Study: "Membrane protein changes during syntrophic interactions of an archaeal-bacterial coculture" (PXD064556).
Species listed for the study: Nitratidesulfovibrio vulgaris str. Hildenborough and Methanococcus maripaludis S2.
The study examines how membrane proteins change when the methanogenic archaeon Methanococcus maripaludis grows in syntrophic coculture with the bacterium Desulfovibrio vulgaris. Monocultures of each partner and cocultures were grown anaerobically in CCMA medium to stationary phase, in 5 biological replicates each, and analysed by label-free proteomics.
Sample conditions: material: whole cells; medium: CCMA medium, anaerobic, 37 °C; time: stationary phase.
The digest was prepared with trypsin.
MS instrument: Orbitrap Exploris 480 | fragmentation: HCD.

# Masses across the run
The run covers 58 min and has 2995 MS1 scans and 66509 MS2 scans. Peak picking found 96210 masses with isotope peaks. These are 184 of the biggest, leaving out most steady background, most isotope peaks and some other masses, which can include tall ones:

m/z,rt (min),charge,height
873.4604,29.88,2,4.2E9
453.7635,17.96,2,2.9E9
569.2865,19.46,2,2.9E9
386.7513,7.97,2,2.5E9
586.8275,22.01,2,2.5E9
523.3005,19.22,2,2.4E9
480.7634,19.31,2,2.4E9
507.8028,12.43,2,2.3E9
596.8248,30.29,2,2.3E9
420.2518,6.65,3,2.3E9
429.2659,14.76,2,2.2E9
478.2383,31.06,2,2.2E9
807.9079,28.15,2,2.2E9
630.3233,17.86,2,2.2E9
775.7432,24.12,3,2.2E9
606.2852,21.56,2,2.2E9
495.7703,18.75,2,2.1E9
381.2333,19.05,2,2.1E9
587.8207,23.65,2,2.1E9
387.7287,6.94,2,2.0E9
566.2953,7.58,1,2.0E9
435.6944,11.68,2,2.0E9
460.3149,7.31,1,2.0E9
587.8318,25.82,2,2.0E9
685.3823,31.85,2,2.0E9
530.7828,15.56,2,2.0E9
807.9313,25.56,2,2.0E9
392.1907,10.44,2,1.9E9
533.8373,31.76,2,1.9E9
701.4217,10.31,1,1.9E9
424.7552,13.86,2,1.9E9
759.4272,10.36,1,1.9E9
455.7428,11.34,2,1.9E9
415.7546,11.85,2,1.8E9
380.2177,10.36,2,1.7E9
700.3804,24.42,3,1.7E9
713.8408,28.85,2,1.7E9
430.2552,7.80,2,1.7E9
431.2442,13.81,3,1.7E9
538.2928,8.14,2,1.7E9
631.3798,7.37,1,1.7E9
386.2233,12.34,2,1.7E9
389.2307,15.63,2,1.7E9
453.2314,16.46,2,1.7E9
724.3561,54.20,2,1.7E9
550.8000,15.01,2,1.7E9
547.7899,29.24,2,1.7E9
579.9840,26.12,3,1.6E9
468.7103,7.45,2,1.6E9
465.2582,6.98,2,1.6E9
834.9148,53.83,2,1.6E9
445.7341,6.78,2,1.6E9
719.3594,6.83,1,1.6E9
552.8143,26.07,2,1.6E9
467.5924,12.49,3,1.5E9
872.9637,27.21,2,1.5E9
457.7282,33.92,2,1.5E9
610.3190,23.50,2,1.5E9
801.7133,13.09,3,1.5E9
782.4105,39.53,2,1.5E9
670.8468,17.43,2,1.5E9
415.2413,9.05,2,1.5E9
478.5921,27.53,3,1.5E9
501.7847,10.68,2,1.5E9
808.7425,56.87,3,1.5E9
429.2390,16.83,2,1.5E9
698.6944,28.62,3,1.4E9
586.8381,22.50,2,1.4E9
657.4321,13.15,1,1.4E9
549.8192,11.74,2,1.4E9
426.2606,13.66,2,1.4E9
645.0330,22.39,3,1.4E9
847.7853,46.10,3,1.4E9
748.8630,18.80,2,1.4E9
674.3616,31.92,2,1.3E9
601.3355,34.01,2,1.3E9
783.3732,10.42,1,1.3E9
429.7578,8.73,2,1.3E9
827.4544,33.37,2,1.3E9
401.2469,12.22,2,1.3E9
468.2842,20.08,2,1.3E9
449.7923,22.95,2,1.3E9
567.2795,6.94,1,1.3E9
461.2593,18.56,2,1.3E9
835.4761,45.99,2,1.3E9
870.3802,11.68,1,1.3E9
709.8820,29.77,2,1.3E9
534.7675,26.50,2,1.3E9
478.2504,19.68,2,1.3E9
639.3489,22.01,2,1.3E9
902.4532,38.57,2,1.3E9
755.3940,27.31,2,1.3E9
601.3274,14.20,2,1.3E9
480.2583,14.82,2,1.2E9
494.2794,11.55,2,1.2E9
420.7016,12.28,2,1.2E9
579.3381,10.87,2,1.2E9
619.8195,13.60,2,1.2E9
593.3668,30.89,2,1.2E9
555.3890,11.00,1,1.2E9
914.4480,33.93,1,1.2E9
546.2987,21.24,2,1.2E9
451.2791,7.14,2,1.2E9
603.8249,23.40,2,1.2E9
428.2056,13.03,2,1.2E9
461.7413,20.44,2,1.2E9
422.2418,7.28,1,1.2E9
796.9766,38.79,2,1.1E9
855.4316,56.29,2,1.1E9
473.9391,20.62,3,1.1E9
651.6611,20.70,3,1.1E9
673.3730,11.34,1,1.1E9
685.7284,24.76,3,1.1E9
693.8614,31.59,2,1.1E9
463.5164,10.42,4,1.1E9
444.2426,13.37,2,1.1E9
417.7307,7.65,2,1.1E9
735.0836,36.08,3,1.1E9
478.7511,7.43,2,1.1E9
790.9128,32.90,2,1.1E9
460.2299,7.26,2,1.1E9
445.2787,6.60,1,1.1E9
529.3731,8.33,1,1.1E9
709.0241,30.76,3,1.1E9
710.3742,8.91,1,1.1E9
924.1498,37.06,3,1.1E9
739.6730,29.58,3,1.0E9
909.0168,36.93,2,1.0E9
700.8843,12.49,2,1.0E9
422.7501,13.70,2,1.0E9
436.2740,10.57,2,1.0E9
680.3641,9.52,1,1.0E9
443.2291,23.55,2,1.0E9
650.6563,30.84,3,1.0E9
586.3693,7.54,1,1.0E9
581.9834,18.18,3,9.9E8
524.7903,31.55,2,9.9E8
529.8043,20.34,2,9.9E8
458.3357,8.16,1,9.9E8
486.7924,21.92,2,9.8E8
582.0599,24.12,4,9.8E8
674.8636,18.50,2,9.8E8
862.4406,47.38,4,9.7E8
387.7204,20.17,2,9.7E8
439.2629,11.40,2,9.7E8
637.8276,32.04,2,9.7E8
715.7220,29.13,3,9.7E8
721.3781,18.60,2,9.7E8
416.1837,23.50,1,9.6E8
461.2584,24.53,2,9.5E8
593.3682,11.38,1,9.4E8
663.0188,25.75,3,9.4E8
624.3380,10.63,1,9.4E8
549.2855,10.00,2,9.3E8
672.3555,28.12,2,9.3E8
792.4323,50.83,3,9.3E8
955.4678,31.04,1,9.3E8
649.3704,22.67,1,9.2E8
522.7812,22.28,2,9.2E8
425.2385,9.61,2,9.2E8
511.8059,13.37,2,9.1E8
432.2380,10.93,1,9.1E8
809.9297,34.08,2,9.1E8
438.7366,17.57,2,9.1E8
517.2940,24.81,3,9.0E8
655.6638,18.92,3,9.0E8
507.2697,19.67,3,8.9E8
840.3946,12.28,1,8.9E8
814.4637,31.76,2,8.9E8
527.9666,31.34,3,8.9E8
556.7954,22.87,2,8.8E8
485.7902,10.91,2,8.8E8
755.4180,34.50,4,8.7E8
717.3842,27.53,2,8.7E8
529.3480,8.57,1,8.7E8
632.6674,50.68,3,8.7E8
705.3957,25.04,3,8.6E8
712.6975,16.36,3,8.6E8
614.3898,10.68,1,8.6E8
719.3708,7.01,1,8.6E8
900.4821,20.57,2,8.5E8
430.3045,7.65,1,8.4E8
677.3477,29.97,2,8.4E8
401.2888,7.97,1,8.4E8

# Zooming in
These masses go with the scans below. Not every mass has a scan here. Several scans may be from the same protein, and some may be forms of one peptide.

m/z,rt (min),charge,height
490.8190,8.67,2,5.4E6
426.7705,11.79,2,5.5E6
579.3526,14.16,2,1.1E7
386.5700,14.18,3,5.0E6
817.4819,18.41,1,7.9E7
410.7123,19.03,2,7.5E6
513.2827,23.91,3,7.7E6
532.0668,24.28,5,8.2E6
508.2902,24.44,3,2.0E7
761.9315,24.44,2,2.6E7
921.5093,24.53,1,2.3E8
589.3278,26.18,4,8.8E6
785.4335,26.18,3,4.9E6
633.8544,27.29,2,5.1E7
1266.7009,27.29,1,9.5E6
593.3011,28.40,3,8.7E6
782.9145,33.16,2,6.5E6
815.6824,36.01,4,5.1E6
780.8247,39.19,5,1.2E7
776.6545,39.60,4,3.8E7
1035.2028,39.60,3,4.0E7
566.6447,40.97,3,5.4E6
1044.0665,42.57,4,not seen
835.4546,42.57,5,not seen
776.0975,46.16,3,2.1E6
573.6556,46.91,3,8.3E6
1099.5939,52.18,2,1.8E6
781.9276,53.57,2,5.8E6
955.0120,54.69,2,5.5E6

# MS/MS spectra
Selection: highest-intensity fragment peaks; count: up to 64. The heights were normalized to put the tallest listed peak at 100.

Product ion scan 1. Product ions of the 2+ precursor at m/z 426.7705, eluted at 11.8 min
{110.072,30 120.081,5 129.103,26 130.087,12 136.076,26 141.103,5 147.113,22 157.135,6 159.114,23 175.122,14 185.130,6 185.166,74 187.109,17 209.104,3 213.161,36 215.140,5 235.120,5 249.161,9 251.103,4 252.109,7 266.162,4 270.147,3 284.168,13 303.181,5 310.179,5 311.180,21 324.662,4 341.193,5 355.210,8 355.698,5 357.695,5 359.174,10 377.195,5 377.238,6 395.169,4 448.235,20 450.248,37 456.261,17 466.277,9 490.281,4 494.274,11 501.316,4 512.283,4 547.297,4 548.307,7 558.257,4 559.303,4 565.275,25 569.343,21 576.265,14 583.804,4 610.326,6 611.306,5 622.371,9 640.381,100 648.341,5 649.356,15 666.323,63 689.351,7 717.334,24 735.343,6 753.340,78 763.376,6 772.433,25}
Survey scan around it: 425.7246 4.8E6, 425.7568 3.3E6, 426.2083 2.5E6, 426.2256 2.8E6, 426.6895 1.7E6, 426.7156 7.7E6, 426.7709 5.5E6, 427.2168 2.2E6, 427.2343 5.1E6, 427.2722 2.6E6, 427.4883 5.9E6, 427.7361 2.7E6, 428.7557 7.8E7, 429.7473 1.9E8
Top candidate: VLALTAHK (confidence 99%)
Source protein: DNA-binding response regulator, LuxR family (DVU_2577, Q728M6, Nitratidesulfovibrio vulgaris)
Ions assigned: 110.072 is immonium H; 129.103 is y1-H2O; 130.087 is y1-NH3; 147.113 is y1; 185.166 is a2; 213.161 is b2; 266.162 is y2-H2O; 355.210 is y3; 377.238 is y7++; 456.261 is y4; 569.343 is y5; 622.371 is y6-H2O; 640.381 is y6

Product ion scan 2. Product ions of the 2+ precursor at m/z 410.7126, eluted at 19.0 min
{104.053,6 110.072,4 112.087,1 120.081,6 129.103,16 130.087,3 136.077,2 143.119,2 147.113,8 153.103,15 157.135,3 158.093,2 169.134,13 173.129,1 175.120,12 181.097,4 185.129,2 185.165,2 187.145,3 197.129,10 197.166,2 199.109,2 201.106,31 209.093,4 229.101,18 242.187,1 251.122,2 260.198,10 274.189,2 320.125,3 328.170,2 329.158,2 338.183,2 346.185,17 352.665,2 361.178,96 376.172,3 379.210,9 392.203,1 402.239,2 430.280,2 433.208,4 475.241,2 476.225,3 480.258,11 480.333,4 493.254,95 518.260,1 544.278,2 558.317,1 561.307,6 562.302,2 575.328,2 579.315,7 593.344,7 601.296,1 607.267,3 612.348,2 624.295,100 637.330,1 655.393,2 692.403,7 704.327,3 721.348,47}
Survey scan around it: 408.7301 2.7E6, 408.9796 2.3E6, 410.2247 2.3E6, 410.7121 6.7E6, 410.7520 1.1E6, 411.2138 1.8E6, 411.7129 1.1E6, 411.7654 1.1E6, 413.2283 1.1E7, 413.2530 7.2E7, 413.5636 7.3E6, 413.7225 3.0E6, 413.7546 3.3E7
Top candidate: VPMFGNR (confidence 99%)
Source protein: 5-formaminoimidazole-4-carboxamide-1-(beta)-D-ribofuranosyl 5'-monophosphate synthetase (purP, Q6LXH8, Methanococcus maripaludis)
Ions assigned: 104.053 is immonium M; 112.087 is immonium R-NH3; 120.081 is immonium F; 158.093 is y1-NH3; 169.134 is a2; 175.120 is y1; 197.129 is b2; 201.106 is int. PM-CO; 229.101 is int. PM; 328.170 is b3; 329.158 is y3-NH3; 346.185 is y3; 352.665 is y6-NH3++; 361.178 is y6++; 376.172 is int. PMF; 475.241 is b4; 476.225 is y4-NH3; 493.254 is y4; 607.267 is y5-NH3; 624.295 is y5; 704.327 is y6-NH3; 721.348 is y6

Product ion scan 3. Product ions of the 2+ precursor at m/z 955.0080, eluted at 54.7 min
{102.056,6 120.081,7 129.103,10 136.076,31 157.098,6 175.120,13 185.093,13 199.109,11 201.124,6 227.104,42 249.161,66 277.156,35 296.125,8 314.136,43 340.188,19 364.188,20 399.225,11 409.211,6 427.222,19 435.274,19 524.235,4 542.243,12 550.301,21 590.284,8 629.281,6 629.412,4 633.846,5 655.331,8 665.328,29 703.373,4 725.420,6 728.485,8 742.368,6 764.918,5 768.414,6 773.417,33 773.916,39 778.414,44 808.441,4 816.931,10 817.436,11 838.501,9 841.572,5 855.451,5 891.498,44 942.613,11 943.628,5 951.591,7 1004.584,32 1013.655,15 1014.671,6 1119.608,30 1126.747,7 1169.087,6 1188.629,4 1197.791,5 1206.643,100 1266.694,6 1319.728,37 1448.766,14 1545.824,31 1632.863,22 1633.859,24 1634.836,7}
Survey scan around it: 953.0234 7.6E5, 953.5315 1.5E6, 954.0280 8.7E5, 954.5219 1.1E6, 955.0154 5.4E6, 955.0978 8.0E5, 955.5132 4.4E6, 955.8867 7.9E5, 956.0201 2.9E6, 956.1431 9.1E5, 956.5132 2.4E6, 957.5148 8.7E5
Top candidate: YISPEISDLLIDDFLR (confidence 99%)
Source protein: DNA-binding response regulator, LuxR family (DVU_2577, Q728M6, Nitratidesulfovibrio vulgaris)
Ions assigned: 102.056 is immonium E; 120.081 is immonium F; 136.076 is immonium Y; 157.098 is int. SP-CO; 175.120 is y1; 185.093 is int. SP; 199.109 is int. PE-CO; 201.124 is int. IS; 227.104 is int. PE; 249.161 is a2; 277.156 is b2; 296.125 is int. SPE-H2O; 314.136 is int. SPE; 340.188 is int. PEI; 364.188 is b3; 427.222 is int. ISPE; 435.274 is y3; 550.301 is y4; 590.284 is b5; 655.331 is int. PEISDL; 665.328 is y5; 703.373 is b6; 773.417 is y13++; 773.916 is y13++ 13C; 778.414 is y6; 816.931 is y14++; 817.436 is y14++ 13C; 891.498 is y7; 1004.584 is y8; 1119.608 is y9; 1188.629 is y10-H2O; 1206.643 is y10; 1319.728 is y11; 1448.766 is y12; 1545.824 is y13; 1632.863 is y14; 1633.859 is y14 13C
Probable co-eluting peptide: MQRPLVIIAEDVDGEALATLVVNKLR (3+, m/z 955.22): 629.412 is y5; 725.420 is b6; 728.485 is y6; 838.501 is b7; 841.572 is y7; 942.613 is y8; 951.591 is b8; 1013.655 is y9; 1266.694 is b11

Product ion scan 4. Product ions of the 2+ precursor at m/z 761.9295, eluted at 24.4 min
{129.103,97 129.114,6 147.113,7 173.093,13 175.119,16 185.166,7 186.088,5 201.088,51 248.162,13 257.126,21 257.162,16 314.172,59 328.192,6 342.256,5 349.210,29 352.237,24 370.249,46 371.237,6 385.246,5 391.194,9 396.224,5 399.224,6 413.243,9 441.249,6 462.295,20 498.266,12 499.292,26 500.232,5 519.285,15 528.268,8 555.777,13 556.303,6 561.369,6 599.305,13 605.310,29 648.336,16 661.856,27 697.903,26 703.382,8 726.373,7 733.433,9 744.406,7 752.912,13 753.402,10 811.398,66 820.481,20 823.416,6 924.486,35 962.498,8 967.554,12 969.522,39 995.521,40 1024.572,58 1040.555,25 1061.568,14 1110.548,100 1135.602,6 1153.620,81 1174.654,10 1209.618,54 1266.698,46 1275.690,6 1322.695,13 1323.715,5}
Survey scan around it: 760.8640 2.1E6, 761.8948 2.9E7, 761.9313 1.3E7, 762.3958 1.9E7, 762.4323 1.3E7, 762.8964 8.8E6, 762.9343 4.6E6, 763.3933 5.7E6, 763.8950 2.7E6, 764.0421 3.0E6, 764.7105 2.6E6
Top candidate: GAKLEGFSTAVITTK (confidence 99%)
Source protein: 5-formaminoimidazole-4-carboxamide-1-(beta)-D-ribofuranosyl 5'-monophosphate synthetase (purP, Q6LXH8, Methanococcus maripaludis)
Ions assigned: 129.103 is y1-H2O; 147.113 is y1; 248.162 is y2; 257.162 is b3; 349.210 is y3; 352.237 is b4-H2O; 370.249 is b4; 385.246 is int. TAVI; 462.295 is y4; 499.292 is b5; 561.369 is y5; 697.903 is y13++; 703.382 is b7; 820.481 is y8; 962.498 is b10; 967.554 is y9; 1024.572 is y10; 1061.568 is b11; 1135.602 is y11-H2O; 1153.620 is y11; 1174.654 is b12; 1266.698 is y12; 1275.690 is b13
Probable co-eluting peptide: AEIVDAIYEKTDR (2+, m/z 761.89): 175.119 is y1; 201.088 is b2; 314.172 is b3; 391.194 is y3; 413.243 is b4; 528.268 is b5; 599.305 is b6; 648.336 is y5; 811.398 is y6; 924.486 is y7; 995.521 is y8; 1110.548 is y9; 1209.618 is y10; 1322.695 is y11

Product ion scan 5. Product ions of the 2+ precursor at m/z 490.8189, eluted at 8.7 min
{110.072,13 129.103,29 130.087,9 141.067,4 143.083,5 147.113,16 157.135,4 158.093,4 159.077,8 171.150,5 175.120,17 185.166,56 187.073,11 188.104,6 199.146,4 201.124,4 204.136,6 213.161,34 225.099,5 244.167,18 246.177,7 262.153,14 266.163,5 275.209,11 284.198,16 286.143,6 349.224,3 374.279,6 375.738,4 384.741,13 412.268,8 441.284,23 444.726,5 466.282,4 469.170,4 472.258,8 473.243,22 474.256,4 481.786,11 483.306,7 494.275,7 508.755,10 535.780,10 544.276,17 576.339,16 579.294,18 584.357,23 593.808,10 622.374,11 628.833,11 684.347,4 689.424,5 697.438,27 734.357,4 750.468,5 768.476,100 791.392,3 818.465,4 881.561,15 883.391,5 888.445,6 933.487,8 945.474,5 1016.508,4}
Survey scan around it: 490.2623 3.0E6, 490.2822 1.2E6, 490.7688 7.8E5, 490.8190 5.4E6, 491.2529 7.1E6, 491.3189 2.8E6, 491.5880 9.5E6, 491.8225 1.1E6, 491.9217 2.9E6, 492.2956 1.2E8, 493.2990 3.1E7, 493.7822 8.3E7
Compared with scan 1, the neutral mass is about 128.10 Da heavier. The peaks in common include that scan's b2 and y1. Moved by the same mass, divided by the ion's charge: scan 1's y3 to 483.306 (y4 here), y4 to 584.357 (y5 here), y5 to 697.438 (y6 here), y6 to 768.476 (y7 here), y7++ to 441.284 (y8++ here).
Top candidate: VLALTAHKK (confidence 99%)
Source protein: DNA-binding response regulator, LuxR family (DVU_2577, Q728M6, Nitratidesulfovibrio vulgaris)
Ions assigned: 110.072 is immonium H; 129.103 is y1-H2O; 130.087 is y1-NH3; 147.113 is y1; 185.166 is a2; 213.161 is b2; 266.163 is int. HK; 275.209 is y2; 284.198 is b3; 349.224 is y6++; 375.738 is y7-H2O++; 384.741 is y7++; 412.268 is y3; 441.284 is y8++; 466.282 is y4-NH3; 483.306 is y4; 584.357 is y5; 697.438 is y6; 750.468 is y7-H2O; 768.476 is y7; 881.561 is y8
Probable co-eluting peptide: GEVVAAGPGKTADDGK (3+, m/z 491.25): 187.073 is b2; 204.136 is y2; 286.143 is b3; 791.392 is y8; 888.445 is y9; 945.474 is y10; 1016.508 is y11

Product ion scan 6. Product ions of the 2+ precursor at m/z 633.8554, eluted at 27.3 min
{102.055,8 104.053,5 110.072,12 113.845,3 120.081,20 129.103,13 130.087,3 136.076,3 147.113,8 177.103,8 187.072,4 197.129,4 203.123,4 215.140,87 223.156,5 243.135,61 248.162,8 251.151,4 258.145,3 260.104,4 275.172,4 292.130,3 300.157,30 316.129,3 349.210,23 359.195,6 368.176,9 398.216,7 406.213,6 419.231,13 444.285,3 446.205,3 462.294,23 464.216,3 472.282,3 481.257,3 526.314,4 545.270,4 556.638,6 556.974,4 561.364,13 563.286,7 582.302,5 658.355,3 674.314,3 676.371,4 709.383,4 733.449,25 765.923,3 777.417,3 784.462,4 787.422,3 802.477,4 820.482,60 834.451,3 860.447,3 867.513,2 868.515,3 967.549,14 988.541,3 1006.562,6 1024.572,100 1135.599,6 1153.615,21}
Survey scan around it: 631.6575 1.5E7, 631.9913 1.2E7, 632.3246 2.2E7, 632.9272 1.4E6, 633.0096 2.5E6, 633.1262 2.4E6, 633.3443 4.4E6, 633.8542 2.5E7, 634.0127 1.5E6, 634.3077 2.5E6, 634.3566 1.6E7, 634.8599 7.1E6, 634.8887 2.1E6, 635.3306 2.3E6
Compared with scan 4, this peptide measures about 256.15 Da lighter. Shared peaks include scan 4's y2, y3, y4, y5, y8, y9, y10 and y11.
Top candidate: LEGFSTAVITTK (confidence 99%)
Source protein: 5-formaminoimidazole-4-carboxamide-1-(beta)-D-ribofuranosyl 5'-monophosphate synthetase (purP, Q6LXH8, Methanococcus maripaludis)
Ions assigned: 102.055 is immonium E; 120.081 is immonium F; 129.103 is y1-H2O; 130.087 is y1-NH3; 147.113 is y1; 187.072 is int. EG; 215.140 is a2; 243.135 is b2; 248.162 is y2; 292.130 is int. GFS; 300.157 is b3; 349.210 is y3; 359.195 is int. STAV; 444.285 is y4-H2O; 462.294 is y4; 561.364 is y5; 733.449 is y7; 802.477 is y8-H2O; 820.482 is y8; 967.549 is y9; 1006.562 is y10-H2O; 1024.572 is y10; 1135.599 is y11-H2O; 1153.615 is y11
Probable co-eluting peptide: MVHITEFTADLIKHNK (3+, m/z 633.01): 368.176 is b3; 398.216 is y3; 526.314 is y4; 867.513 is y7

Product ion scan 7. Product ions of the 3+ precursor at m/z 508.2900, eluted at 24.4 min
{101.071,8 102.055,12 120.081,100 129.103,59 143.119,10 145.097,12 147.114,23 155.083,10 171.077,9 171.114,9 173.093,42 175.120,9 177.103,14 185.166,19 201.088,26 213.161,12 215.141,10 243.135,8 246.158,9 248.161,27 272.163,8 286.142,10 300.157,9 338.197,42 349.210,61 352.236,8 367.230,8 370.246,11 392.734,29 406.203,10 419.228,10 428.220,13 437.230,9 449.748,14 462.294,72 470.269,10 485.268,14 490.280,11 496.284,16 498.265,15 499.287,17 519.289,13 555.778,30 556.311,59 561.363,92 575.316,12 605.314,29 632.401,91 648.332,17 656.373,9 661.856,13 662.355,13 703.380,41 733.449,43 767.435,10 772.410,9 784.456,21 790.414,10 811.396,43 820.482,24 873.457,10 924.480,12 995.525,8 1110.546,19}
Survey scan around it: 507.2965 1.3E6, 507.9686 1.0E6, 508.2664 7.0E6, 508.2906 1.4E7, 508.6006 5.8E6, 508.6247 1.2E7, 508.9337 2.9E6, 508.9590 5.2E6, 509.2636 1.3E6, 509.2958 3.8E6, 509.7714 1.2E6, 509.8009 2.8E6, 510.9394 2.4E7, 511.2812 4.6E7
The same neutral mass as scan 4, at another charge and at about the same time. Shared peaks include scan 4's b5, b7, y1, y2, y3, y4, y5 and y8.
Top candidate: GAKLEGFSTAVITTK (confidence 99%)
Source protein: 5-formaminoimidazole-4-carboxamide-1-(beta)-D-ribofuranosyl 5'-monophosphate synthetase (purP, Q6LXH8, Methanococcus maripaludis)
Ions assigned: 101.071 is a2; 102.055 is immonium E; 120.081 is immonium F; 129.103 is y1-H2O; 143.119 is int. AV-CO; 145.097 is int. TA-CO; 147.114 is y1; 155.083 is int. TA-H2O; 171.114 is int. AV; 173.093 is int. TA; 185.166 is int. VI-CO; 213.161 is int. VI; 215.141 is int. IT; 243.135 is int. LE; 248.161 is y2; 272.163 is int. TAV; 300.157 is int. LEG; 349.210 is y3; 352.236 is b4-H2O; 367.230 is y7++; 370.246 is b4; 437.230 is b9-H2O++; 462.294 is y4; 499.287 is b5; 556.311 is b6; 561.363 is y5; 632.401 is y6; 703.380 is b7; 733.449 is y7; 790.414 is b8; 820.482 is y8; 873.457 is b9-H2O
Probable co-eluting peptide: AEIVDAIYEKTDR (3+, m/z 508.27): 175.120 is y1; 201.088 is b2; 519.289 is y4; 648.332 is y5; 811.396 is y6; 924.480 is y7; 995.525 is y8; 1110.546 is y9

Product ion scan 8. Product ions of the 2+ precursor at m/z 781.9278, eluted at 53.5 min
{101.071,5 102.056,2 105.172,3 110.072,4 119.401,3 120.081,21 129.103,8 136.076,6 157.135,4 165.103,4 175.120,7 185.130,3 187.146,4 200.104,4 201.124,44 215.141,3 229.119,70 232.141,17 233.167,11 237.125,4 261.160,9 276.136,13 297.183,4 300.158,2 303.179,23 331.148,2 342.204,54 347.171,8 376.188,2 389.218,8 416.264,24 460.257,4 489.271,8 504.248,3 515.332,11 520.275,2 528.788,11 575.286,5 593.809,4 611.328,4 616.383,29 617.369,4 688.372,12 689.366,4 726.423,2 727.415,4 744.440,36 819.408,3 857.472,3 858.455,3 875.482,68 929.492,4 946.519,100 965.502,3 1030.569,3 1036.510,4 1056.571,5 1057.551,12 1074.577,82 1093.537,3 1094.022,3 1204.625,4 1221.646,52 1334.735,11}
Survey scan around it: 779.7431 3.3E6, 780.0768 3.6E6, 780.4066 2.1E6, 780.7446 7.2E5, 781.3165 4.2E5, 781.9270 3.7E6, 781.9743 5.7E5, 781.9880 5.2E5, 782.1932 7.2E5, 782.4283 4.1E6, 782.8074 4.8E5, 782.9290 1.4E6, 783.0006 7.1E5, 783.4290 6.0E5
Top candidate: DILFQAMQTVLAGR (confidence 99%)
Source protein: DNA-binding response regulator, LuxR family (DVU_2577, Q728M6, Nitratidesulfovibrio vulgaris)
Ions assigned: 101.071 is immonium Q; 120.081 is immonium F; 157.135 is int. LA-CO; 175.120 is y1; 185.130 is int. LA; 200.104 is int. QA; 201.124 is a2; 229.119 is b2; 232.141 is y2; 233.167 is int. LF-CO; 261.160 is int. LF; 276.136 is int. FQ; 303.179 is y3; 331.148 is int. QAM; 342.204 is b3; 347.171 is int. FQA; 389.218 is int. LFQ; 416.264 is y4; 460.257 is int. LFQA; 489.271 is b4; 515.332 is y5; 528.788 is y10-H2O++; 611.328 is y11++; 616.383 is y6; 688.372 is b6; 726.423 is y7-H2O; 727.415 is y7-NH3; 744.440 is y7; 819.408 is b7; 857.472 is y8-H2O; 858.455 is y8-NH3; 875.482 is y8; 929.492 is y9-NH3; 946.519 is y9; 1056.571 is y10-H2O; 1057.551 is y10-NH3; 1074.577 is y10; 1204.625 is y11-NH3; 1221.646 is y11; 1334.735 is y12

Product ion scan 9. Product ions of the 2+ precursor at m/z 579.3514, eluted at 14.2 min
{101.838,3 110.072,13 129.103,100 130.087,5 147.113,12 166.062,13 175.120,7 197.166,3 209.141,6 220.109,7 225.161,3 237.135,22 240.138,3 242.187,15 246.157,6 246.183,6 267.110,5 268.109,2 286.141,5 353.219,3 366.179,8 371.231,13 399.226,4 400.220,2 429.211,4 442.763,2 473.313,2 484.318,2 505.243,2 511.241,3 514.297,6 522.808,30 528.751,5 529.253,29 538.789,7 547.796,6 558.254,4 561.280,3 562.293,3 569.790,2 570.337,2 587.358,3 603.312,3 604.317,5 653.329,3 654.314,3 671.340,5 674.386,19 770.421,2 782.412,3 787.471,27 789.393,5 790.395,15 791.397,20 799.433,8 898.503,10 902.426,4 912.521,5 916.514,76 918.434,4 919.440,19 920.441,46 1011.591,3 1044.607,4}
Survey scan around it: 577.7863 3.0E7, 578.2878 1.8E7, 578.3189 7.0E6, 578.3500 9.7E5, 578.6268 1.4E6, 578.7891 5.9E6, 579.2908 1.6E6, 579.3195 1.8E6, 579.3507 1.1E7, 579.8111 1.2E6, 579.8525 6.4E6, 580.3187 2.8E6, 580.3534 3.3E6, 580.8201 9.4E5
Top candidate: LKELSNNIVK (confidence 99%)
Source protein: Uncharacterized protein (MMP0302, Q6M0G9, Methanococcus maripaludis)
Ions assigned: 129.103 is y1-H2O; 130.087 is y1-NH3; 147.113 is y1; 225.161 is b2-NH3; 242.187 is b2; 246.183 is y2; 353.219 is b3-H2O; 371.231 is b3; 400.220 is b7++; 429.211 is int. LSNN; 473.313 is y4; 484.318 is b4; 514.297 is y9-NH3++; 522.808 is y9++; 587.358 is y5; 674.386 is y6; 782.412 is b7-NH3; 787.471 is y7; 799.433 is b7; 898.503 is y8-H2O; 912.521 is b8; 916.514 is y8; 1011.591 is b9; 1044.607 is y9
Probable co-eluting peptide: VHEWVEEAR (2+, m/z 577.79): 175.120 is y1; 237.135 is b2; 246.157 is y2; 366.179 is b3; 603.312 is y5; 789.393 is y6; 918.434 is y7

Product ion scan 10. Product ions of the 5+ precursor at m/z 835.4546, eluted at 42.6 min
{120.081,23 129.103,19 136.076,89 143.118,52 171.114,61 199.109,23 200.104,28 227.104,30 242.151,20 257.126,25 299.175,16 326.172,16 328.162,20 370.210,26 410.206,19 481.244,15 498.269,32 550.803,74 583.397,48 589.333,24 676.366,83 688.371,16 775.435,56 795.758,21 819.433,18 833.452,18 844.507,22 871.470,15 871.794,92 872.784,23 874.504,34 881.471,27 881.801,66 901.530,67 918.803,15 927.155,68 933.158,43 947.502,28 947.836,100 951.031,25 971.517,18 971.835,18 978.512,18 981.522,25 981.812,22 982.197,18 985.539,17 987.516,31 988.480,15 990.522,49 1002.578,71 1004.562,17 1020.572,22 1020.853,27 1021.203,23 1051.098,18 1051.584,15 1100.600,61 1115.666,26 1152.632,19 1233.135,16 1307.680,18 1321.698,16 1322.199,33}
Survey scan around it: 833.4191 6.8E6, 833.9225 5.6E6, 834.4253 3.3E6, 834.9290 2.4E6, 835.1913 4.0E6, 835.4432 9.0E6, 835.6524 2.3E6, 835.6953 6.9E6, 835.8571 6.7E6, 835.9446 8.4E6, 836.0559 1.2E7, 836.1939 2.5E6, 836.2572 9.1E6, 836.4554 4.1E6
Top candidate: RYESSIDGLVRVPAKDQLELNIDPSYVITGNFPVVIR (confidence 60%)
Source protein: a variant or close relative of 5-formaminoimidazole-4-carboxamide-1-(beta)-D-ribofuranosyl 5'-monophosphate synthetase (purP, Q6LXH8, Methanococcus maripaludis), if the peptide is right
Ions assigned: 120.081 is immonium F; 136.076 is immonium Y; 583.397 is y5; 688.371 is b12++; 844.507 is y7; 871.470 is b23+++; 901.530 is y8; 985.539 is y9-NH3; 1002.578 is y9; 1051.584 is y28+++; 1115.666 is y10

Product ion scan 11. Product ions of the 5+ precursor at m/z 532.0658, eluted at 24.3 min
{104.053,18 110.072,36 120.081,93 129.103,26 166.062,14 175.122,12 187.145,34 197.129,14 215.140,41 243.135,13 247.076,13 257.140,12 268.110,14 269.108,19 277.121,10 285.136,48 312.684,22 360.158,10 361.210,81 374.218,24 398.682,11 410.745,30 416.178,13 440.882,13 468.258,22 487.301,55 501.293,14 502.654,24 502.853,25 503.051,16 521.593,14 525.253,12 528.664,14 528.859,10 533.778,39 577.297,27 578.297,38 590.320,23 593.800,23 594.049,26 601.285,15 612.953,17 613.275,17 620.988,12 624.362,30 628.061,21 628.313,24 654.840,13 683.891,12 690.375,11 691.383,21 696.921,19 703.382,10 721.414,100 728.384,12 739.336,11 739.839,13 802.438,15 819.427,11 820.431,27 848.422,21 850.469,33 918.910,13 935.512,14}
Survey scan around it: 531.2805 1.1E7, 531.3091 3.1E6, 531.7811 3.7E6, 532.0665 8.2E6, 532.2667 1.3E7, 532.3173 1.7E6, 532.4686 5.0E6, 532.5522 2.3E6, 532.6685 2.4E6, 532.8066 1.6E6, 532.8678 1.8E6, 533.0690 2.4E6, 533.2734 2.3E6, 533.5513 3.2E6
Top candidate: FHMHDKYNKFEIMDVPHLQAR (confidence 99%)
Source protein: Uncharacterized protein (MMP0302, Q6M0G9, Methanococcus maripaludis)
Ions assigned: 104.053 is immonium M; 110.072 is immonium H; 120.081 is immonium F; 175.122 is y1; 197.129 is int. VP; 215.140 is int. EI-CO; 243.135 is int. EI; 247.076 is int. MD; 257.140 is a2; 269.108 is int. HM; 277.121 is b4++; 285.136 is b2; 312.684 is y5++; 360.158 is int. IMD; 361.210 is y6++; 374.218 is y3; 398.682 is b6++; 410.745 is y7++; 416.178 is b3; 468.258 is y8++; 487.301 is y4; 502.654 is y20^5; 502.853 is y20^5 13C; 503.051 is y20^5 13C2; 528.664 is precursor-NH3^5; 528.859 is precursor-NH3^5 13C; 533.778 is y9++; 590.320 is y10++; 601.285 is b9++; 612.953 is b14+++; 620.988 is y15+++; 624.362 is y5; 654.840 is y11++; 721.414 is y6; 728.384 is y12++; 739.336 is b11++; 739.839 is b11++ 13C; 918.910 is b14++; 935.512 is y8

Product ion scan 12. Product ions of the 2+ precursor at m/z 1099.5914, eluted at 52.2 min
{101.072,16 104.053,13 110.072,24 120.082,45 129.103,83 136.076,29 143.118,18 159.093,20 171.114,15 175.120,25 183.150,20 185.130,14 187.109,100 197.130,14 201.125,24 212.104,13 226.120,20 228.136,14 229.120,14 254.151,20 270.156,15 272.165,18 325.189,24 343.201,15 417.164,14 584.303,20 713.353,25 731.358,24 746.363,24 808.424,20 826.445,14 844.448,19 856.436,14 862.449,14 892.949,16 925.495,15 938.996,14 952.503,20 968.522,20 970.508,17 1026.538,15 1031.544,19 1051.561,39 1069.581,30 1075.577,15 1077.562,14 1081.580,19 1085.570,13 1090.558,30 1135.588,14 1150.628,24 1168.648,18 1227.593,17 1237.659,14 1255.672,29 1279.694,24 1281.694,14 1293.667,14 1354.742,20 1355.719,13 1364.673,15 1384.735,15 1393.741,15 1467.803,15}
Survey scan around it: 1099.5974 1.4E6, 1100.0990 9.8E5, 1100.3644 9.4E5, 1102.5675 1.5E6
Top candidate: LGTASTAELVTFAIEHGLTVPA (confidence 90%)
Source protein: DNA-binding response regulator, LuxR family (DVU_2577, Q728M6, Nitratidesulfovibrio vulgaris)
Ions assigned: 110.072 is immonium H; 120.082 is immonium F; 143.118 is a2; 171.114 is b2; 187.109 is y2; 254.151 is b3-H2O; 272.165 is b3; 325.189 is b4-H2O; 343.201 is b4; 584.303 is b7-H2O; 713.353 is b8-H2O; 731.358 is b8; 826.445 is b9-H2O; 844.448 is b9; 925.495 is b10-H2O; 1026.538 is b11-H2O; 1237.659 is y12-H2O; 1255.672 is y12; 1354.742 is y13; 1467.803 is y14

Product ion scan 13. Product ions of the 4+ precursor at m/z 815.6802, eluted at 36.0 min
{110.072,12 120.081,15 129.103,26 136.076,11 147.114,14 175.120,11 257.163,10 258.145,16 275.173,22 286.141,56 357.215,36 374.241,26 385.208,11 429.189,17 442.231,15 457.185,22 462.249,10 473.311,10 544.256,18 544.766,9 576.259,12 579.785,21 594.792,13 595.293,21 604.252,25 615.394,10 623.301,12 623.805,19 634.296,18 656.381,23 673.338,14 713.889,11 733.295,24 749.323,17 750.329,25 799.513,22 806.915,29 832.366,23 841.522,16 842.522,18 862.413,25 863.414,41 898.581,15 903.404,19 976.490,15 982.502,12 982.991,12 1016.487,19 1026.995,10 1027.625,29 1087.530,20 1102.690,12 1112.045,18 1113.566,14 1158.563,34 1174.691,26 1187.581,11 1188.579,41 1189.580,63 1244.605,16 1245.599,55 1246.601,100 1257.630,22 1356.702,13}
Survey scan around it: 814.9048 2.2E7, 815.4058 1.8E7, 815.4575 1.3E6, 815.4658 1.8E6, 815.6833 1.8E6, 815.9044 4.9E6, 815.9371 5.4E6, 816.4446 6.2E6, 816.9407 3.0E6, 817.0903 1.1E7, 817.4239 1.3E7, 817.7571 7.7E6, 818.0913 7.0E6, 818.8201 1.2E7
Top candidate: RFGVADKFIYVDQFSDISKEEIQQQLR (confidence 60%)
Source protein: 5-formaminoimidazole-4-carboxamide-1-(beta)-D-ribofuranosyl 5'-monophosphate synthetase (purP, Q6LXH8, Methanococcus maripaludis), if the peptide is right
Ions assigned: 120.081 is immonium F; 136.076 is immonium Y; 175.120 is y1; 982.502 is y16++; 1113.566 is y18++; 1356.702 is y22-NH3++
Probable co-eluting peptide: GFDHFEVALAAVVQK (2+, m/z 815.94): 147.114 is y1; 275.173 is y2; 374.241 is y3; 457.185 is b4; 473.311 is y4; 604.252 is b5; 733.295 is b6; 832.366 is b7; 903.404 is b8; 1016.487 is b9; 1158.563 is b11; 1174.691 is y11; 1257.630 is b12

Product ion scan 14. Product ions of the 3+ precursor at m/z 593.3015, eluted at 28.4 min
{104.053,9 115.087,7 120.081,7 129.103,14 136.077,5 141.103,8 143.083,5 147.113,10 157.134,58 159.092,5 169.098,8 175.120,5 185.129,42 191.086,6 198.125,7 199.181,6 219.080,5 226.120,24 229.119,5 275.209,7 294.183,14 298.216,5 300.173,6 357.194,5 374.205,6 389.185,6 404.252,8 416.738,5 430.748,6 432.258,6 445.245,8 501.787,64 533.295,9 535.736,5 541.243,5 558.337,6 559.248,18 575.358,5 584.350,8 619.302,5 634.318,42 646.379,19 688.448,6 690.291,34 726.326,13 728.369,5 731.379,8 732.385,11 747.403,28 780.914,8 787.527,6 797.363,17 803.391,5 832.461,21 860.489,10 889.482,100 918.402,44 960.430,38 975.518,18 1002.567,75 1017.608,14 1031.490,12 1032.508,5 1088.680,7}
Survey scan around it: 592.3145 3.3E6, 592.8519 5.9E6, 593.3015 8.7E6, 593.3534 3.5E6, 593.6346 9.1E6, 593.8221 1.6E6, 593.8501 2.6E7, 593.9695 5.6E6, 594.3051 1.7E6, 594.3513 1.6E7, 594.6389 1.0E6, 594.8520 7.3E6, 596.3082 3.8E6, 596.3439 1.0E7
Top candidate: RDEASMLDLLSDREK (confidence 99%)
Source protein: DNA-binding response regulator, LuxR family (DVU_2577, Q728M6, Nitratidesulfovibrio vulgaris)
Ions assigned: 104.053 is immonium M; 129.103 is y1-H2O; 147.113 is y1; 374.205 is y6++; 430.748 is y7++; 432.258 is y3; 541.243 is b5-H2O; 559.248 is b5; 634.318 is y5; 690.291 is b6; 747.403 is y6; 860.489 is y7; 918.402 is b8; 975.518 is y8; 1031.490 is b9
Probable co-eluting peptide: AIIGWLEEKK (2+, m/z 593.85): 185.129 is b2; 275.209 is y2; 298.216 is b3; 404.252 is y3; 533.295 is y4; 646.379 is y5; 832.461 is y6; 889.482 is y7; 1002.567 is y8

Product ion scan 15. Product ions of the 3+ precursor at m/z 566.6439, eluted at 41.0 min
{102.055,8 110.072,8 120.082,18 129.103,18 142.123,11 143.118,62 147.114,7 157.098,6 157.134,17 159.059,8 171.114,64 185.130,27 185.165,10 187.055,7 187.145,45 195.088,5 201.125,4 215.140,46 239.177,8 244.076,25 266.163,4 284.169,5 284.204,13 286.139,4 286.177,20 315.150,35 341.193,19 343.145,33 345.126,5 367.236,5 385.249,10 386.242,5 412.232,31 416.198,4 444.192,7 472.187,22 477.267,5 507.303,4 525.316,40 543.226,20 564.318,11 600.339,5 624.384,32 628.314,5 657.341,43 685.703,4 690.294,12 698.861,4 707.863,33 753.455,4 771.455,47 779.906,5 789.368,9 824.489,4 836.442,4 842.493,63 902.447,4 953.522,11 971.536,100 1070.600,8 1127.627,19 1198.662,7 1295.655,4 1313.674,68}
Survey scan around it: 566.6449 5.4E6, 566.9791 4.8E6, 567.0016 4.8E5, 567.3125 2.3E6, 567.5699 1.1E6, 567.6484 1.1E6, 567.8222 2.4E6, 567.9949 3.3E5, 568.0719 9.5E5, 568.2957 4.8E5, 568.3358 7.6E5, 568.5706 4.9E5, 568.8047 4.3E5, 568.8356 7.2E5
Top candidate: GIITDQNRFEVHLR (confidence 90%)
Source protein: Phage integrase family protein (Dvul_2564, A0A0H3AB71, Nitratidesulfovibrio vulgaris)
Ions assigned: 102.055 is immonium E; 110.072 is immonium H; 120.082 is immonium F; 143.118 is a2; 171.114 is b2; 367.236 is b4-H2O; 385.249 is b4; 507.303 is y4-NH3; 628.314 is b11-H2O++; 657.341 is y10++; 698.861 is y11-H2O++; 707.863 is y11++; 1070.600 is y8; 1198.662 is y9; 1295.655 is y10-H2O; 1313.674 is y10

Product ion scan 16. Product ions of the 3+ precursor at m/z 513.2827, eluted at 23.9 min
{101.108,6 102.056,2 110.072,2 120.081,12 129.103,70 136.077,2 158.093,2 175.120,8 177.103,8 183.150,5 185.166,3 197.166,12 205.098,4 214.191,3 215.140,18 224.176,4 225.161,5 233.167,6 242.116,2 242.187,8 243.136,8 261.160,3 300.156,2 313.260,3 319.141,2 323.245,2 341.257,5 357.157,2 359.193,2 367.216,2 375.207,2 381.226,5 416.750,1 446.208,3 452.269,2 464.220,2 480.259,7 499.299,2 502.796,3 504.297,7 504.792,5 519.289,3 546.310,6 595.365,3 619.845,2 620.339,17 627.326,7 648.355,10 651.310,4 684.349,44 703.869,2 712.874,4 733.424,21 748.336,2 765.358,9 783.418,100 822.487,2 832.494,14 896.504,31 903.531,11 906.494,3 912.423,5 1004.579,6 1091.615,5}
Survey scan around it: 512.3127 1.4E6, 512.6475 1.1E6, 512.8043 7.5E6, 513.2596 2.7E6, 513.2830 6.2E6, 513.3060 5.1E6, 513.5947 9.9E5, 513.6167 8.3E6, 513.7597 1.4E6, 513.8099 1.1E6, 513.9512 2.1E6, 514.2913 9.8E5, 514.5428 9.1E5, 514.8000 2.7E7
Relative to scan 6, the neutral mass is about 271.13 Da heavier. The peaks in common include scan 6's b2 and b3. Moved by the same mass: that scan's y2 to 519.289 (y4 here), y3 to 620.339 (y5 here), y4 to 733.424 (y6 here), y5 to 832.494 (y7 here), y7 to 1004.579 (y9 here).
Top candidate: LEGFSTAVITTKDR (confidence 99%)
Source protein: 5-formaminoimidazole-4-carboxamide-1-(beta)-D-ribofuranosyl 5'-monophosphate synthetase (purP, Q6LXH8, Methanococcus maripaludis)
Ions assigned: 101.108 is immonium K; 102.056 is immonium E; 120.081 is immonium F; 158.093 is y1-NH3; 175.120 is y1; 215.140 is a2; 243.136 is b2; 300.156 is b3; 359.193 is int. STAV; 367.216 is y6++; 416.750 is y7++; 452.269 is y8++; 502.796 is y9++; 519.289 is y4; 546.310 is y10++; 619.845 is y11++; 620.339 is y5; 648.355 is y12++; 703.869 is y13-H2O++; 712.874 is y13++; 733.424 is y6; 832.494 is y7; 903.531 is y8; 1004.579 is y9; 1091.615 is y10
Probable co-eluting peptide: KIVGFFTGR (2+, m/z 512.80): 242.187 is b2; 341.257 is b3; 480.259 is y4; 627.326 is y5; 684.349 is y6; 783.418 is y7; 896.504 is y8

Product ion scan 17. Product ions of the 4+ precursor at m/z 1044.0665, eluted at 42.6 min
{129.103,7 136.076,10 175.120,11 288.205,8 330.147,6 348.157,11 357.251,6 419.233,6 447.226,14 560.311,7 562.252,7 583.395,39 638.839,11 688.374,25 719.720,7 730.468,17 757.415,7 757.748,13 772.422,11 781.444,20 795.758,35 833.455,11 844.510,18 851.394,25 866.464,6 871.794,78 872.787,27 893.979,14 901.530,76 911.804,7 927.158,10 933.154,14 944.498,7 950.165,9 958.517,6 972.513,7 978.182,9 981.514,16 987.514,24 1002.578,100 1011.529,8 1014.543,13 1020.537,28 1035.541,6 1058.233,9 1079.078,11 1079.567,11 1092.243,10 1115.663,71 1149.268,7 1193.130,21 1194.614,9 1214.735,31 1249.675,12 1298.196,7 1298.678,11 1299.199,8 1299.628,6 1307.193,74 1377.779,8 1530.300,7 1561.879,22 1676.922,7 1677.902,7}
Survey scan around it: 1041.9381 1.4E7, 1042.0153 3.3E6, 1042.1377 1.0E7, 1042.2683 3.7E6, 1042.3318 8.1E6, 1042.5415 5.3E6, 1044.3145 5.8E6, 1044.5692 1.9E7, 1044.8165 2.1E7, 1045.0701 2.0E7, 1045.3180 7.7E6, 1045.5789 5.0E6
Top candidate: RYESSIDGLVRVPAKDQLELNIDPSYVITGNFPVVIR (confidence 99%)
Source protein: a variant or close relative of 5-formaminoimidazole-4-carboxamide-1-(beta)-D-ribofuranosyl 5'-monophosphate synthetase (purP, Q6LXH8, Methanococcus maripaludis)
Ions assigned: 136.076 is immonium Y; 175.120 is y1; 288.205 is y2; 330.147 is int. PSY-H2O; 348.157 is int. PSY; 447.226 is int. PSYV; 560.311 is int. PSYVI; 583.395 is y5; 638.839 is b11++; 688.374 is b12++; 719.720 is b19+++; 730.468 is y6; 757.415 is b20+++; 757.748 is b20+++ 13C; 772.422 is b14++; 781.444 is y14++; 844.510 is y7; 851.394 is b7; 893.979 is b16++; 901.530 is y8; 1002.578 is y9; 1014.543 is b18++; 1079.078 is b19++; 1115.663 is y10; 1214.735 is y11; 1298.196 is b23-NH3++; 1307.193 is y23-NH3++; 1561.879 is y14; 1676.922 is y15

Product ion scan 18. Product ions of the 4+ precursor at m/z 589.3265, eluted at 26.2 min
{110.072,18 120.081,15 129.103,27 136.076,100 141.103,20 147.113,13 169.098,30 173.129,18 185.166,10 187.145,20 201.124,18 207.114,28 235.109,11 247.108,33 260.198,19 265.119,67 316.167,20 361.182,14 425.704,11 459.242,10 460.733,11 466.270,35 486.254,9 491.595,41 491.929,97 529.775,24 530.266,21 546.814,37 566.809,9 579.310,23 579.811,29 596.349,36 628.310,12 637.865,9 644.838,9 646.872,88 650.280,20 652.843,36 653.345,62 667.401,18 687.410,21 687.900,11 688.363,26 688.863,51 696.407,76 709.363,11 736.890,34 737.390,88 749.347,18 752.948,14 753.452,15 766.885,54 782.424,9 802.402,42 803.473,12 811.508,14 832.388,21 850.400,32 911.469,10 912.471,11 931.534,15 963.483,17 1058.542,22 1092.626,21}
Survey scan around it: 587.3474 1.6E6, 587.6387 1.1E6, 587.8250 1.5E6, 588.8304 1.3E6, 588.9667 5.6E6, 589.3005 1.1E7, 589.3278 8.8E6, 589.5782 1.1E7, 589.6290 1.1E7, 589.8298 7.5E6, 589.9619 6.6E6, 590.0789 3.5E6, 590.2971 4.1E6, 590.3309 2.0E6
Top candidate: YNKDEVTIVTVGSHTSLHILK (confidence 99%)
Source protein: 5-formaminoimidazole-4-carboxamide-1-(beta)-D-ribofuranosyl 5'-monophosphate synthetase (purP, Q6LXH8, Methanococcus maripaludis)
Ions assigned: 110.072 is immonium H; 129.103 is y1-H2O; 136.076 is immonium Y; 147.113 is y1; 187.145 is y3++; 260.198 is y2; 425.704 is b7++; 466.270 is y8-NH3++; 546.814 is y10++; 596.349 is y11++; 637.865 is y12-H2O++; 646.872 is y12++; 650.280 is b5; 687.900 is y13-NH3++; 696.407 is y13++; 749.347 is b6; 752.948 is y14++; 753.452 is y14++ 13C; 803.473 is y15++; 811.508 is y7; 832.388 is b7-H2O; 850.400 is b7; 931.534 is y8-NH3; 963.483 is b8; 1092.626 is y10

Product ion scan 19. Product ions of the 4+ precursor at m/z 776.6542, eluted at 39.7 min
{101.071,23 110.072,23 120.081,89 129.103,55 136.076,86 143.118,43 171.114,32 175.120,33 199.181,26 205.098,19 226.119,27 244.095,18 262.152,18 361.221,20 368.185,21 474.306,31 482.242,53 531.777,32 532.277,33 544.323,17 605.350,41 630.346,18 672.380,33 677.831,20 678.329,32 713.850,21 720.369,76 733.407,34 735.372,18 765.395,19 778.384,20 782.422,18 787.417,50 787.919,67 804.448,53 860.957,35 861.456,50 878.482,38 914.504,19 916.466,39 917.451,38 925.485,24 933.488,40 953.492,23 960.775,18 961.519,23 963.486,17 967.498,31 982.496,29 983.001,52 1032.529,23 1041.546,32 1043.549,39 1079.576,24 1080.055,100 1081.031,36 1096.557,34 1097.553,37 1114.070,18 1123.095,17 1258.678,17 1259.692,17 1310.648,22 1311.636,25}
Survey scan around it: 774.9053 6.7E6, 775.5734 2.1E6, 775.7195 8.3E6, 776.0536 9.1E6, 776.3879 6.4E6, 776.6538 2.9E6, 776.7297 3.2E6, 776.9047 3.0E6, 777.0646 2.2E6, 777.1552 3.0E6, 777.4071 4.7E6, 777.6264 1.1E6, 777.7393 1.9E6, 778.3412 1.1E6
Top candidate: FGVADKFIYVDQFSDISKEEIQQQLR (confidence 90%)
Source protein: 5-formaminoimidazole-4-carboxamide-1-(beta)-D-ribofuranosyl 5'-monophosphate synthetase (purP, Q6LXH8, Methanococcus maripaludis)
Ions assigned: 101.071 is immonium Q; 120.081 is immonium F; 136.076 is immonium Y; 175.120 is y1; 205.098 is b2; 544.323 is y4; 672.380 is y5; 765.395 is b7; 787.417 is y13++; 787.919 is y13++ 13C; 860.957 is y14++; 861.456 is b8-NH3; 878.482 is b8; 914.504 is y7; 916.466 is y15-NH3++; 982.496 is y16++; 983.001 is y16++ 13C; 1041.546 is b9; 1043.549 is y8; 1258.678 is y10; 1259.692 is y10 13C

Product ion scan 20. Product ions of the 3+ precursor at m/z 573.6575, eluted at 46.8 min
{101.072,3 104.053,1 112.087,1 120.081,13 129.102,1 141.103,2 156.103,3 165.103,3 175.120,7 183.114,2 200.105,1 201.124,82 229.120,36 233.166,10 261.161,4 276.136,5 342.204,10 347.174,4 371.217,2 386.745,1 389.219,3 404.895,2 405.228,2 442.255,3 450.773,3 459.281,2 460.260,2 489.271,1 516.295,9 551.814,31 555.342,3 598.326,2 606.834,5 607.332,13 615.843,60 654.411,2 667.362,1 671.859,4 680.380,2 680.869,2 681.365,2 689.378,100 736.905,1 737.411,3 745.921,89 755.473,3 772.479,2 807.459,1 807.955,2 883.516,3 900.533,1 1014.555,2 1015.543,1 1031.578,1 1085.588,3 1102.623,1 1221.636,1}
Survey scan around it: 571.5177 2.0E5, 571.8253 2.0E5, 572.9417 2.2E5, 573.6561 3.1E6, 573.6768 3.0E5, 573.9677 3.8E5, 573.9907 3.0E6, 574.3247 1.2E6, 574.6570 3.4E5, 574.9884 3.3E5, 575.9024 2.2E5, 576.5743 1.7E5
Compared with scan 8, the neutral mass is about 156.11 Da heavier. Shared peaks include that scan's b2, b3, b4 and y1. Shifted by that mass, divided by the ion's charge: that scan's y3 to 459.281 (y4 here), y6 to 772.479 (y7 here), y8 to 1031.578 (y9 here), y9 to 1102.623 (y10 here), y11++ to 689.378 (y12++ here).
Top candidate: DILFQAMQTVLAGRR (confidence 99%)
Source protein: DNA-binding response regulator, LuxR family (DVU_2577, Q728M6, Nitratidesulfovibrio vulgaris)
Ions assigned: 101.072 is immonium Q; 104.053 is immonium M; 112.087 is immonium R-NH3; 120.081 is immonium F; 175.120 is y1; 200.105 is int. QA; 201.124 is a2; 229.120 is b2; 233.166 is int. LF-CO; 261.161 is int. LF; 276.136 is int. FQ; 342.204 is b3; 347.174 is int. FQA; 371.217 is y3-NH3; 386.745 is y7++; 389.219 is int. LFQ; 442.255 is y4-NH3; 450.773 is y8++; 459.281 is y4; 460.260 is int. LFQA; 489.271 is b4; 516.295 is y9++; 551.814 is y10++; 555.342 is y5-NH3; 606.834 is y11-H2O++; 607.332 is y11-NH3++; 615.843 is y11++; 654.411 is y6-NH3; 680.380 is y12-H2O++; 680.869 is y12-NH3++; 681.365 is y12-NH3++ 13C; 689.378 is y12++; 737.411 is y13-NH3++; 745.921 is y13++; 772.479 is y7; 883.516 is y8-NH3; 1014.555 is y9-NH3; 1031.578 is y9; 1085.588 is y10-NH3; 1102.623 is y10

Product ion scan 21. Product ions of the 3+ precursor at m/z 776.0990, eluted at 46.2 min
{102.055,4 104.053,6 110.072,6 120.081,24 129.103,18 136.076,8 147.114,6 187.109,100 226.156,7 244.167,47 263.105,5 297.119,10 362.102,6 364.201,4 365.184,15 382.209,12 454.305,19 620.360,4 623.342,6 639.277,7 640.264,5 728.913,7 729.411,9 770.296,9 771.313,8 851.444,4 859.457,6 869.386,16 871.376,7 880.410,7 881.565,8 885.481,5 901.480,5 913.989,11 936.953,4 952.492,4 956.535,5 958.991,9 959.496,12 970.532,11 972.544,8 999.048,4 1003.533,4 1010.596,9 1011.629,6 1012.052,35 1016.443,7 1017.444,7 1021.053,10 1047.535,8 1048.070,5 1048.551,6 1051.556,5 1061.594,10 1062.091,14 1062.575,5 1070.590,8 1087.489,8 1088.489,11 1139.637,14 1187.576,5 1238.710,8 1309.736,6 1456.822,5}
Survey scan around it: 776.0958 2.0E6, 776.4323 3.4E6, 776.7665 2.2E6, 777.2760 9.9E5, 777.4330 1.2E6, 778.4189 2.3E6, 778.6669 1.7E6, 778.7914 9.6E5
Relative to scan 12, this peptide measures about 128.11 Da heavier. The peaks in common include scan 12's y2. Moved by the same mass: scan 12's b8 to 859.457 (b9 here), b9 to 972.544 (b10 here).
Top candidate: KLGTASTAELVTFAIEHGLTVPA (confidence 90%)
Source protein: DNA-binding response regulator, LuxR family (DVU_2577, Q728M6, Nitratidesulfovibrio vulgaris)
Ions assigned: 102.055 is immonium E; 110.072 is immonium H; 120.081 is immonium F; 187.109 is y2; 859.457 is b9; 885.481 is b17++; 913.989 is b18++; 970.532 is b19++; 972.544 is b10; 1012.052 is b20-H2O++; 1021.053 is b20++; 1061.594 is b21-H2O++; 1062.091 is b21-H2O++ 13C; 1070.590 is b21++

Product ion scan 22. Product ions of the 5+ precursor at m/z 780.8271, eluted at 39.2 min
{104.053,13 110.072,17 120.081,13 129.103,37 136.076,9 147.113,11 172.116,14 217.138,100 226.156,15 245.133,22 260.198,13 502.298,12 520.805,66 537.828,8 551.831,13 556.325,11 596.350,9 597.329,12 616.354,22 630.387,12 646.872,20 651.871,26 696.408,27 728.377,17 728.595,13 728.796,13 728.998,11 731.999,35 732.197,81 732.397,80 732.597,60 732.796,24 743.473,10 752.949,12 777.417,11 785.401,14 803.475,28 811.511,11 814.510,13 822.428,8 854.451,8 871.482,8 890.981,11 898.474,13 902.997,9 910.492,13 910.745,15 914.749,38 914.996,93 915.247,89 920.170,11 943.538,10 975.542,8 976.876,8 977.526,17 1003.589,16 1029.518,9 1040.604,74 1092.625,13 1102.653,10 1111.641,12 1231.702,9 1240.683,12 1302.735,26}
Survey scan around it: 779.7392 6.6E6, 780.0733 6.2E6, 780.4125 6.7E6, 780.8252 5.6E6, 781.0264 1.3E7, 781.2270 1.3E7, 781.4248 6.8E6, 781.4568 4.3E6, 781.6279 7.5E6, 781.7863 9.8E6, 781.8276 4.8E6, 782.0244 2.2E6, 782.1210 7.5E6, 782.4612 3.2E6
Against scan 18, the neutral mass is about 1545.82 Da heavier. Recurring here: that scan's y2, y7, y10, y11++, y12++, y13++, y14++ and y15++.
Top candidate: MIPKEEIMGIFEKYNKDEVTIVTVGSHTSLHILK (confidence 90%)
Source protein: 5-formaminoimidazole-4-carboxamide-1-(beta)-D-ribofuranosyl 5'-monophosphate synthetase (purP, Q6LXH8, Methanococcus maripaludis)
Ions assigned: 104.053 is immonium M; 110.072 is immonium H; 120.081 is immonium F; 129.103 is y1-H2O; 136.076 is immonium Y; 147.113 is y1; 217.138 is a2; 245.133 is b2; 260.198 is y2; 502.298 is y14+++; 596.350 is y11++; 597.329 is int. PKEEI; 646.872 is y12++; 696.408 is y13++; 728.377 is b6; 731.999 is y32^5; 732.197 is y32^5 13C; 732.397 is y32^5 13C2; 732.597 is y32^5 13C3; 752.949 is y14++; 777.417 is precursor-NH3^5; 803.475 is y15++; 811.511 is y7; 920.170 is y24+++; 976.876 is y26+++; 1029.518 is b9; 1092.625 is y10
Probable co-eluting peptide: YKLKIEEVVEAPEAIALEVAK (3+, m/z 781.45): 630.387 is y6; 743.473 is y7; 814.510 is y8; 1003.589 is b8; 1040.604 is y10; 1102.653 is b9; 1111.641 is y11; 1231.702 is b10; 1240.683 is y12; 1302.735 is b11

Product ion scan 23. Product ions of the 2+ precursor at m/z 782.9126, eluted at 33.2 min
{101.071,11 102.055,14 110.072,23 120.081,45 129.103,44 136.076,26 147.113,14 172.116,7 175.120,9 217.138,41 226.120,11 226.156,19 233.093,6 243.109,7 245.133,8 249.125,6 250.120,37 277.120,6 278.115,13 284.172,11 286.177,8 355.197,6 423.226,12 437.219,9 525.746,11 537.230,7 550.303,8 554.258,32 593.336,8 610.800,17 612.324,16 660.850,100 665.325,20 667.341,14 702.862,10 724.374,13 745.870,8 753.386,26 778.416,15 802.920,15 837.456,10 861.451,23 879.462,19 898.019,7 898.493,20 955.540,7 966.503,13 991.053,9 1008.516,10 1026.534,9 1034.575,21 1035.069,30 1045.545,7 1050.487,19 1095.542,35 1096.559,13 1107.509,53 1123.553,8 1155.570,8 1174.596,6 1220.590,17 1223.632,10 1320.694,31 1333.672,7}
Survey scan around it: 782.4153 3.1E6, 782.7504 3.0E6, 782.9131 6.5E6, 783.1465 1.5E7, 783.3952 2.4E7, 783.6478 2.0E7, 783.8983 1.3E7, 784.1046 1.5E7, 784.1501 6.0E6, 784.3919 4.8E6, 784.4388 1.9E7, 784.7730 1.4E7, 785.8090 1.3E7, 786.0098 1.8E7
Top candidate: MIPKEEIMGIFEK (confidence 99%)
Source protein: 5-formaminoimidazole-4-carboxamide-1-(beta)-D-ribofuranosyl 5'-monophosphate synthetase (purP, Q6LXH8, Methanococcus maripaludis)
Ions assigned: 102.055 is immonium E; 120.081 is immonium F; 129.103 is y1-H2O; 147.113 is y1; 217.138 is a2; 245.133 is b2; 355.197 is int. PKE; 423.226 is y3; 593.336 is y5; 612.324 is y10++; 660.850 is y11++; 724.374 is y6; 837.456 is y7; 966.503 is y8; 1095.542 is y9; 1223.632 is y10; 1320.694 is y11

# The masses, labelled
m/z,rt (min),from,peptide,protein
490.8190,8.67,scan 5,VLALTAHKK,"DNA-binding response regulator, LuxR family (Q728M6)"
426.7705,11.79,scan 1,VLALTAHK,"DNA-binding response regulator, LuxR family (Q728M6)"
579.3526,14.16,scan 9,LKELSNNIVK,Uncharacterized protein (Q6M0G9)
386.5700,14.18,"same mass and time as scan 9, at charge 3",LKELSNNIVK,Uncharacterized protein (Q6M0G9)
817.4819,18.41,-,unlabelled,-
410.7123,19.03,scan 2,VPMFGNR,purP
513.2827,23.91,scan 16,LEGFSTAVITTKDR,purP
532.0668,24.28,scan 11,FHMHDKYNKFEIMDVPHLQAR,Uncharacterized protein (Q6M0G9)
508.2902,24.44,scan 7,GAKLEGFSTAVITTK,purP
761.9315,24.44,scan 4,GAKLEGFSTAVITTK,purP
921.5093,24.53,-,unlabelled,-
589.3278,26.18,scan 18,YNKDEVTIVTVGSHTSLHILK,purP
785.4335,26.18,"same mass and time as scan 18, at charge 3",YNKDEVTIVTVGSHTSLHILK,purP
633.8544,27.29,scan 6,LEGFSTAVITTK,purP
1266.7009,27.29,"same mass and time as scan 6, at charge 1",LEGFSTAVITTK,purP
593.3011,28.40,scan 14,RDEASMLDLLSDREK,"DNA-binding response regulator, LuxR family (Q728M6)"
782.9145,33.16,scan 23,MIPKEEIMGIFEK,purP
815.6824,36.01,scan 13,RFGVADKFIYVDQFSDISKEEIQQQLR (uncertain),"purP, if the peptide is right"
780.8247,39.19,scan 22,MIPKEEIMGIFEKYNKDEVTIVTVGSHTSLHILK,purP
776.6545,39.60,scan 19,FGVADKFIYVDQFSDISKEEIQQQLR,purP
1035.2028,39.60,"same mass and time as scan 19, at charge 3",FGVADKFIYVDQFSDISKEEIQQQLR,purP
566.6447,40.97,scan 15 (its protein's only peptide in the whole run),GIITDQNRFEVHLR,Phage integrase family protein (A0A0H3AB71) (rests on one peptide)
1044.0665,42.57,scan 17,RYESSIDGLVRVPAKDQLELNIDPSYVITGNFPVVIR,a variant or close relative of purP
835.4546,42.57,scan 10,RYESSIDGLVRVPAKDQLELNIDPSYVITGNFPVVIR (uncertain),"a variant or close relative of purP, if the peptide is right"
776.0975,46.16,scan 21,KLGTASTAELVTFAIEHGLTVPA,"DNA-binding response regulator, LuxR family (Q728M6)"
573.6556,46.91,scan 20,DILFQAMQTVLAGRR,"DNA-binding response regulator, LuxR family (Q728M6)"
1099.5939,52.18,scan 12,LGTASTAELVTFAIEHGLTVPA,"DNA-binding response regulator, LuxR family (Q728M6)"
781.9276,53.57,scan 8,DILFQAMQTVLAGR,"DNA-binding response regulator, LuxR family (Q728M6)"
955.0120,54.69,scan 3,YISPEISDLLIDDFLR,"DNA-binding response regulator, LuxR family (Q728M6)"

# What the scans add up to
- Scans 1, 3, 5, 8, 12, 14, 20 and 21: 8 peptides of DNA-binding response regulator, LuxR family (DVU_2577, Q728M6, Nitratidesulfovibrio vulgaris). These scans cover residues 79-87, 110-140, 144-158 and 194-216 of its 216 residues.
- Scans 2, 4, 6, 7, 16, 17, 18, 19, 22 and 23: 9 peptides of 5-formaminoimidazole-4-carboxamide-1-(beta)-D-ribofuranosyl 5'-monophosphate synthetase (purP, Q6LXH8, Methanococcus maripaludis) or of its close relatives. Scans 10 and 13 may belong here too.
- Scans 9 and 11: 2 peptides of Uncharacterized protein (MMP0302, Q6M0G9, Methanococcus maripaludis). These scans cover residues 7-16 and 82-102 of its 119 residues.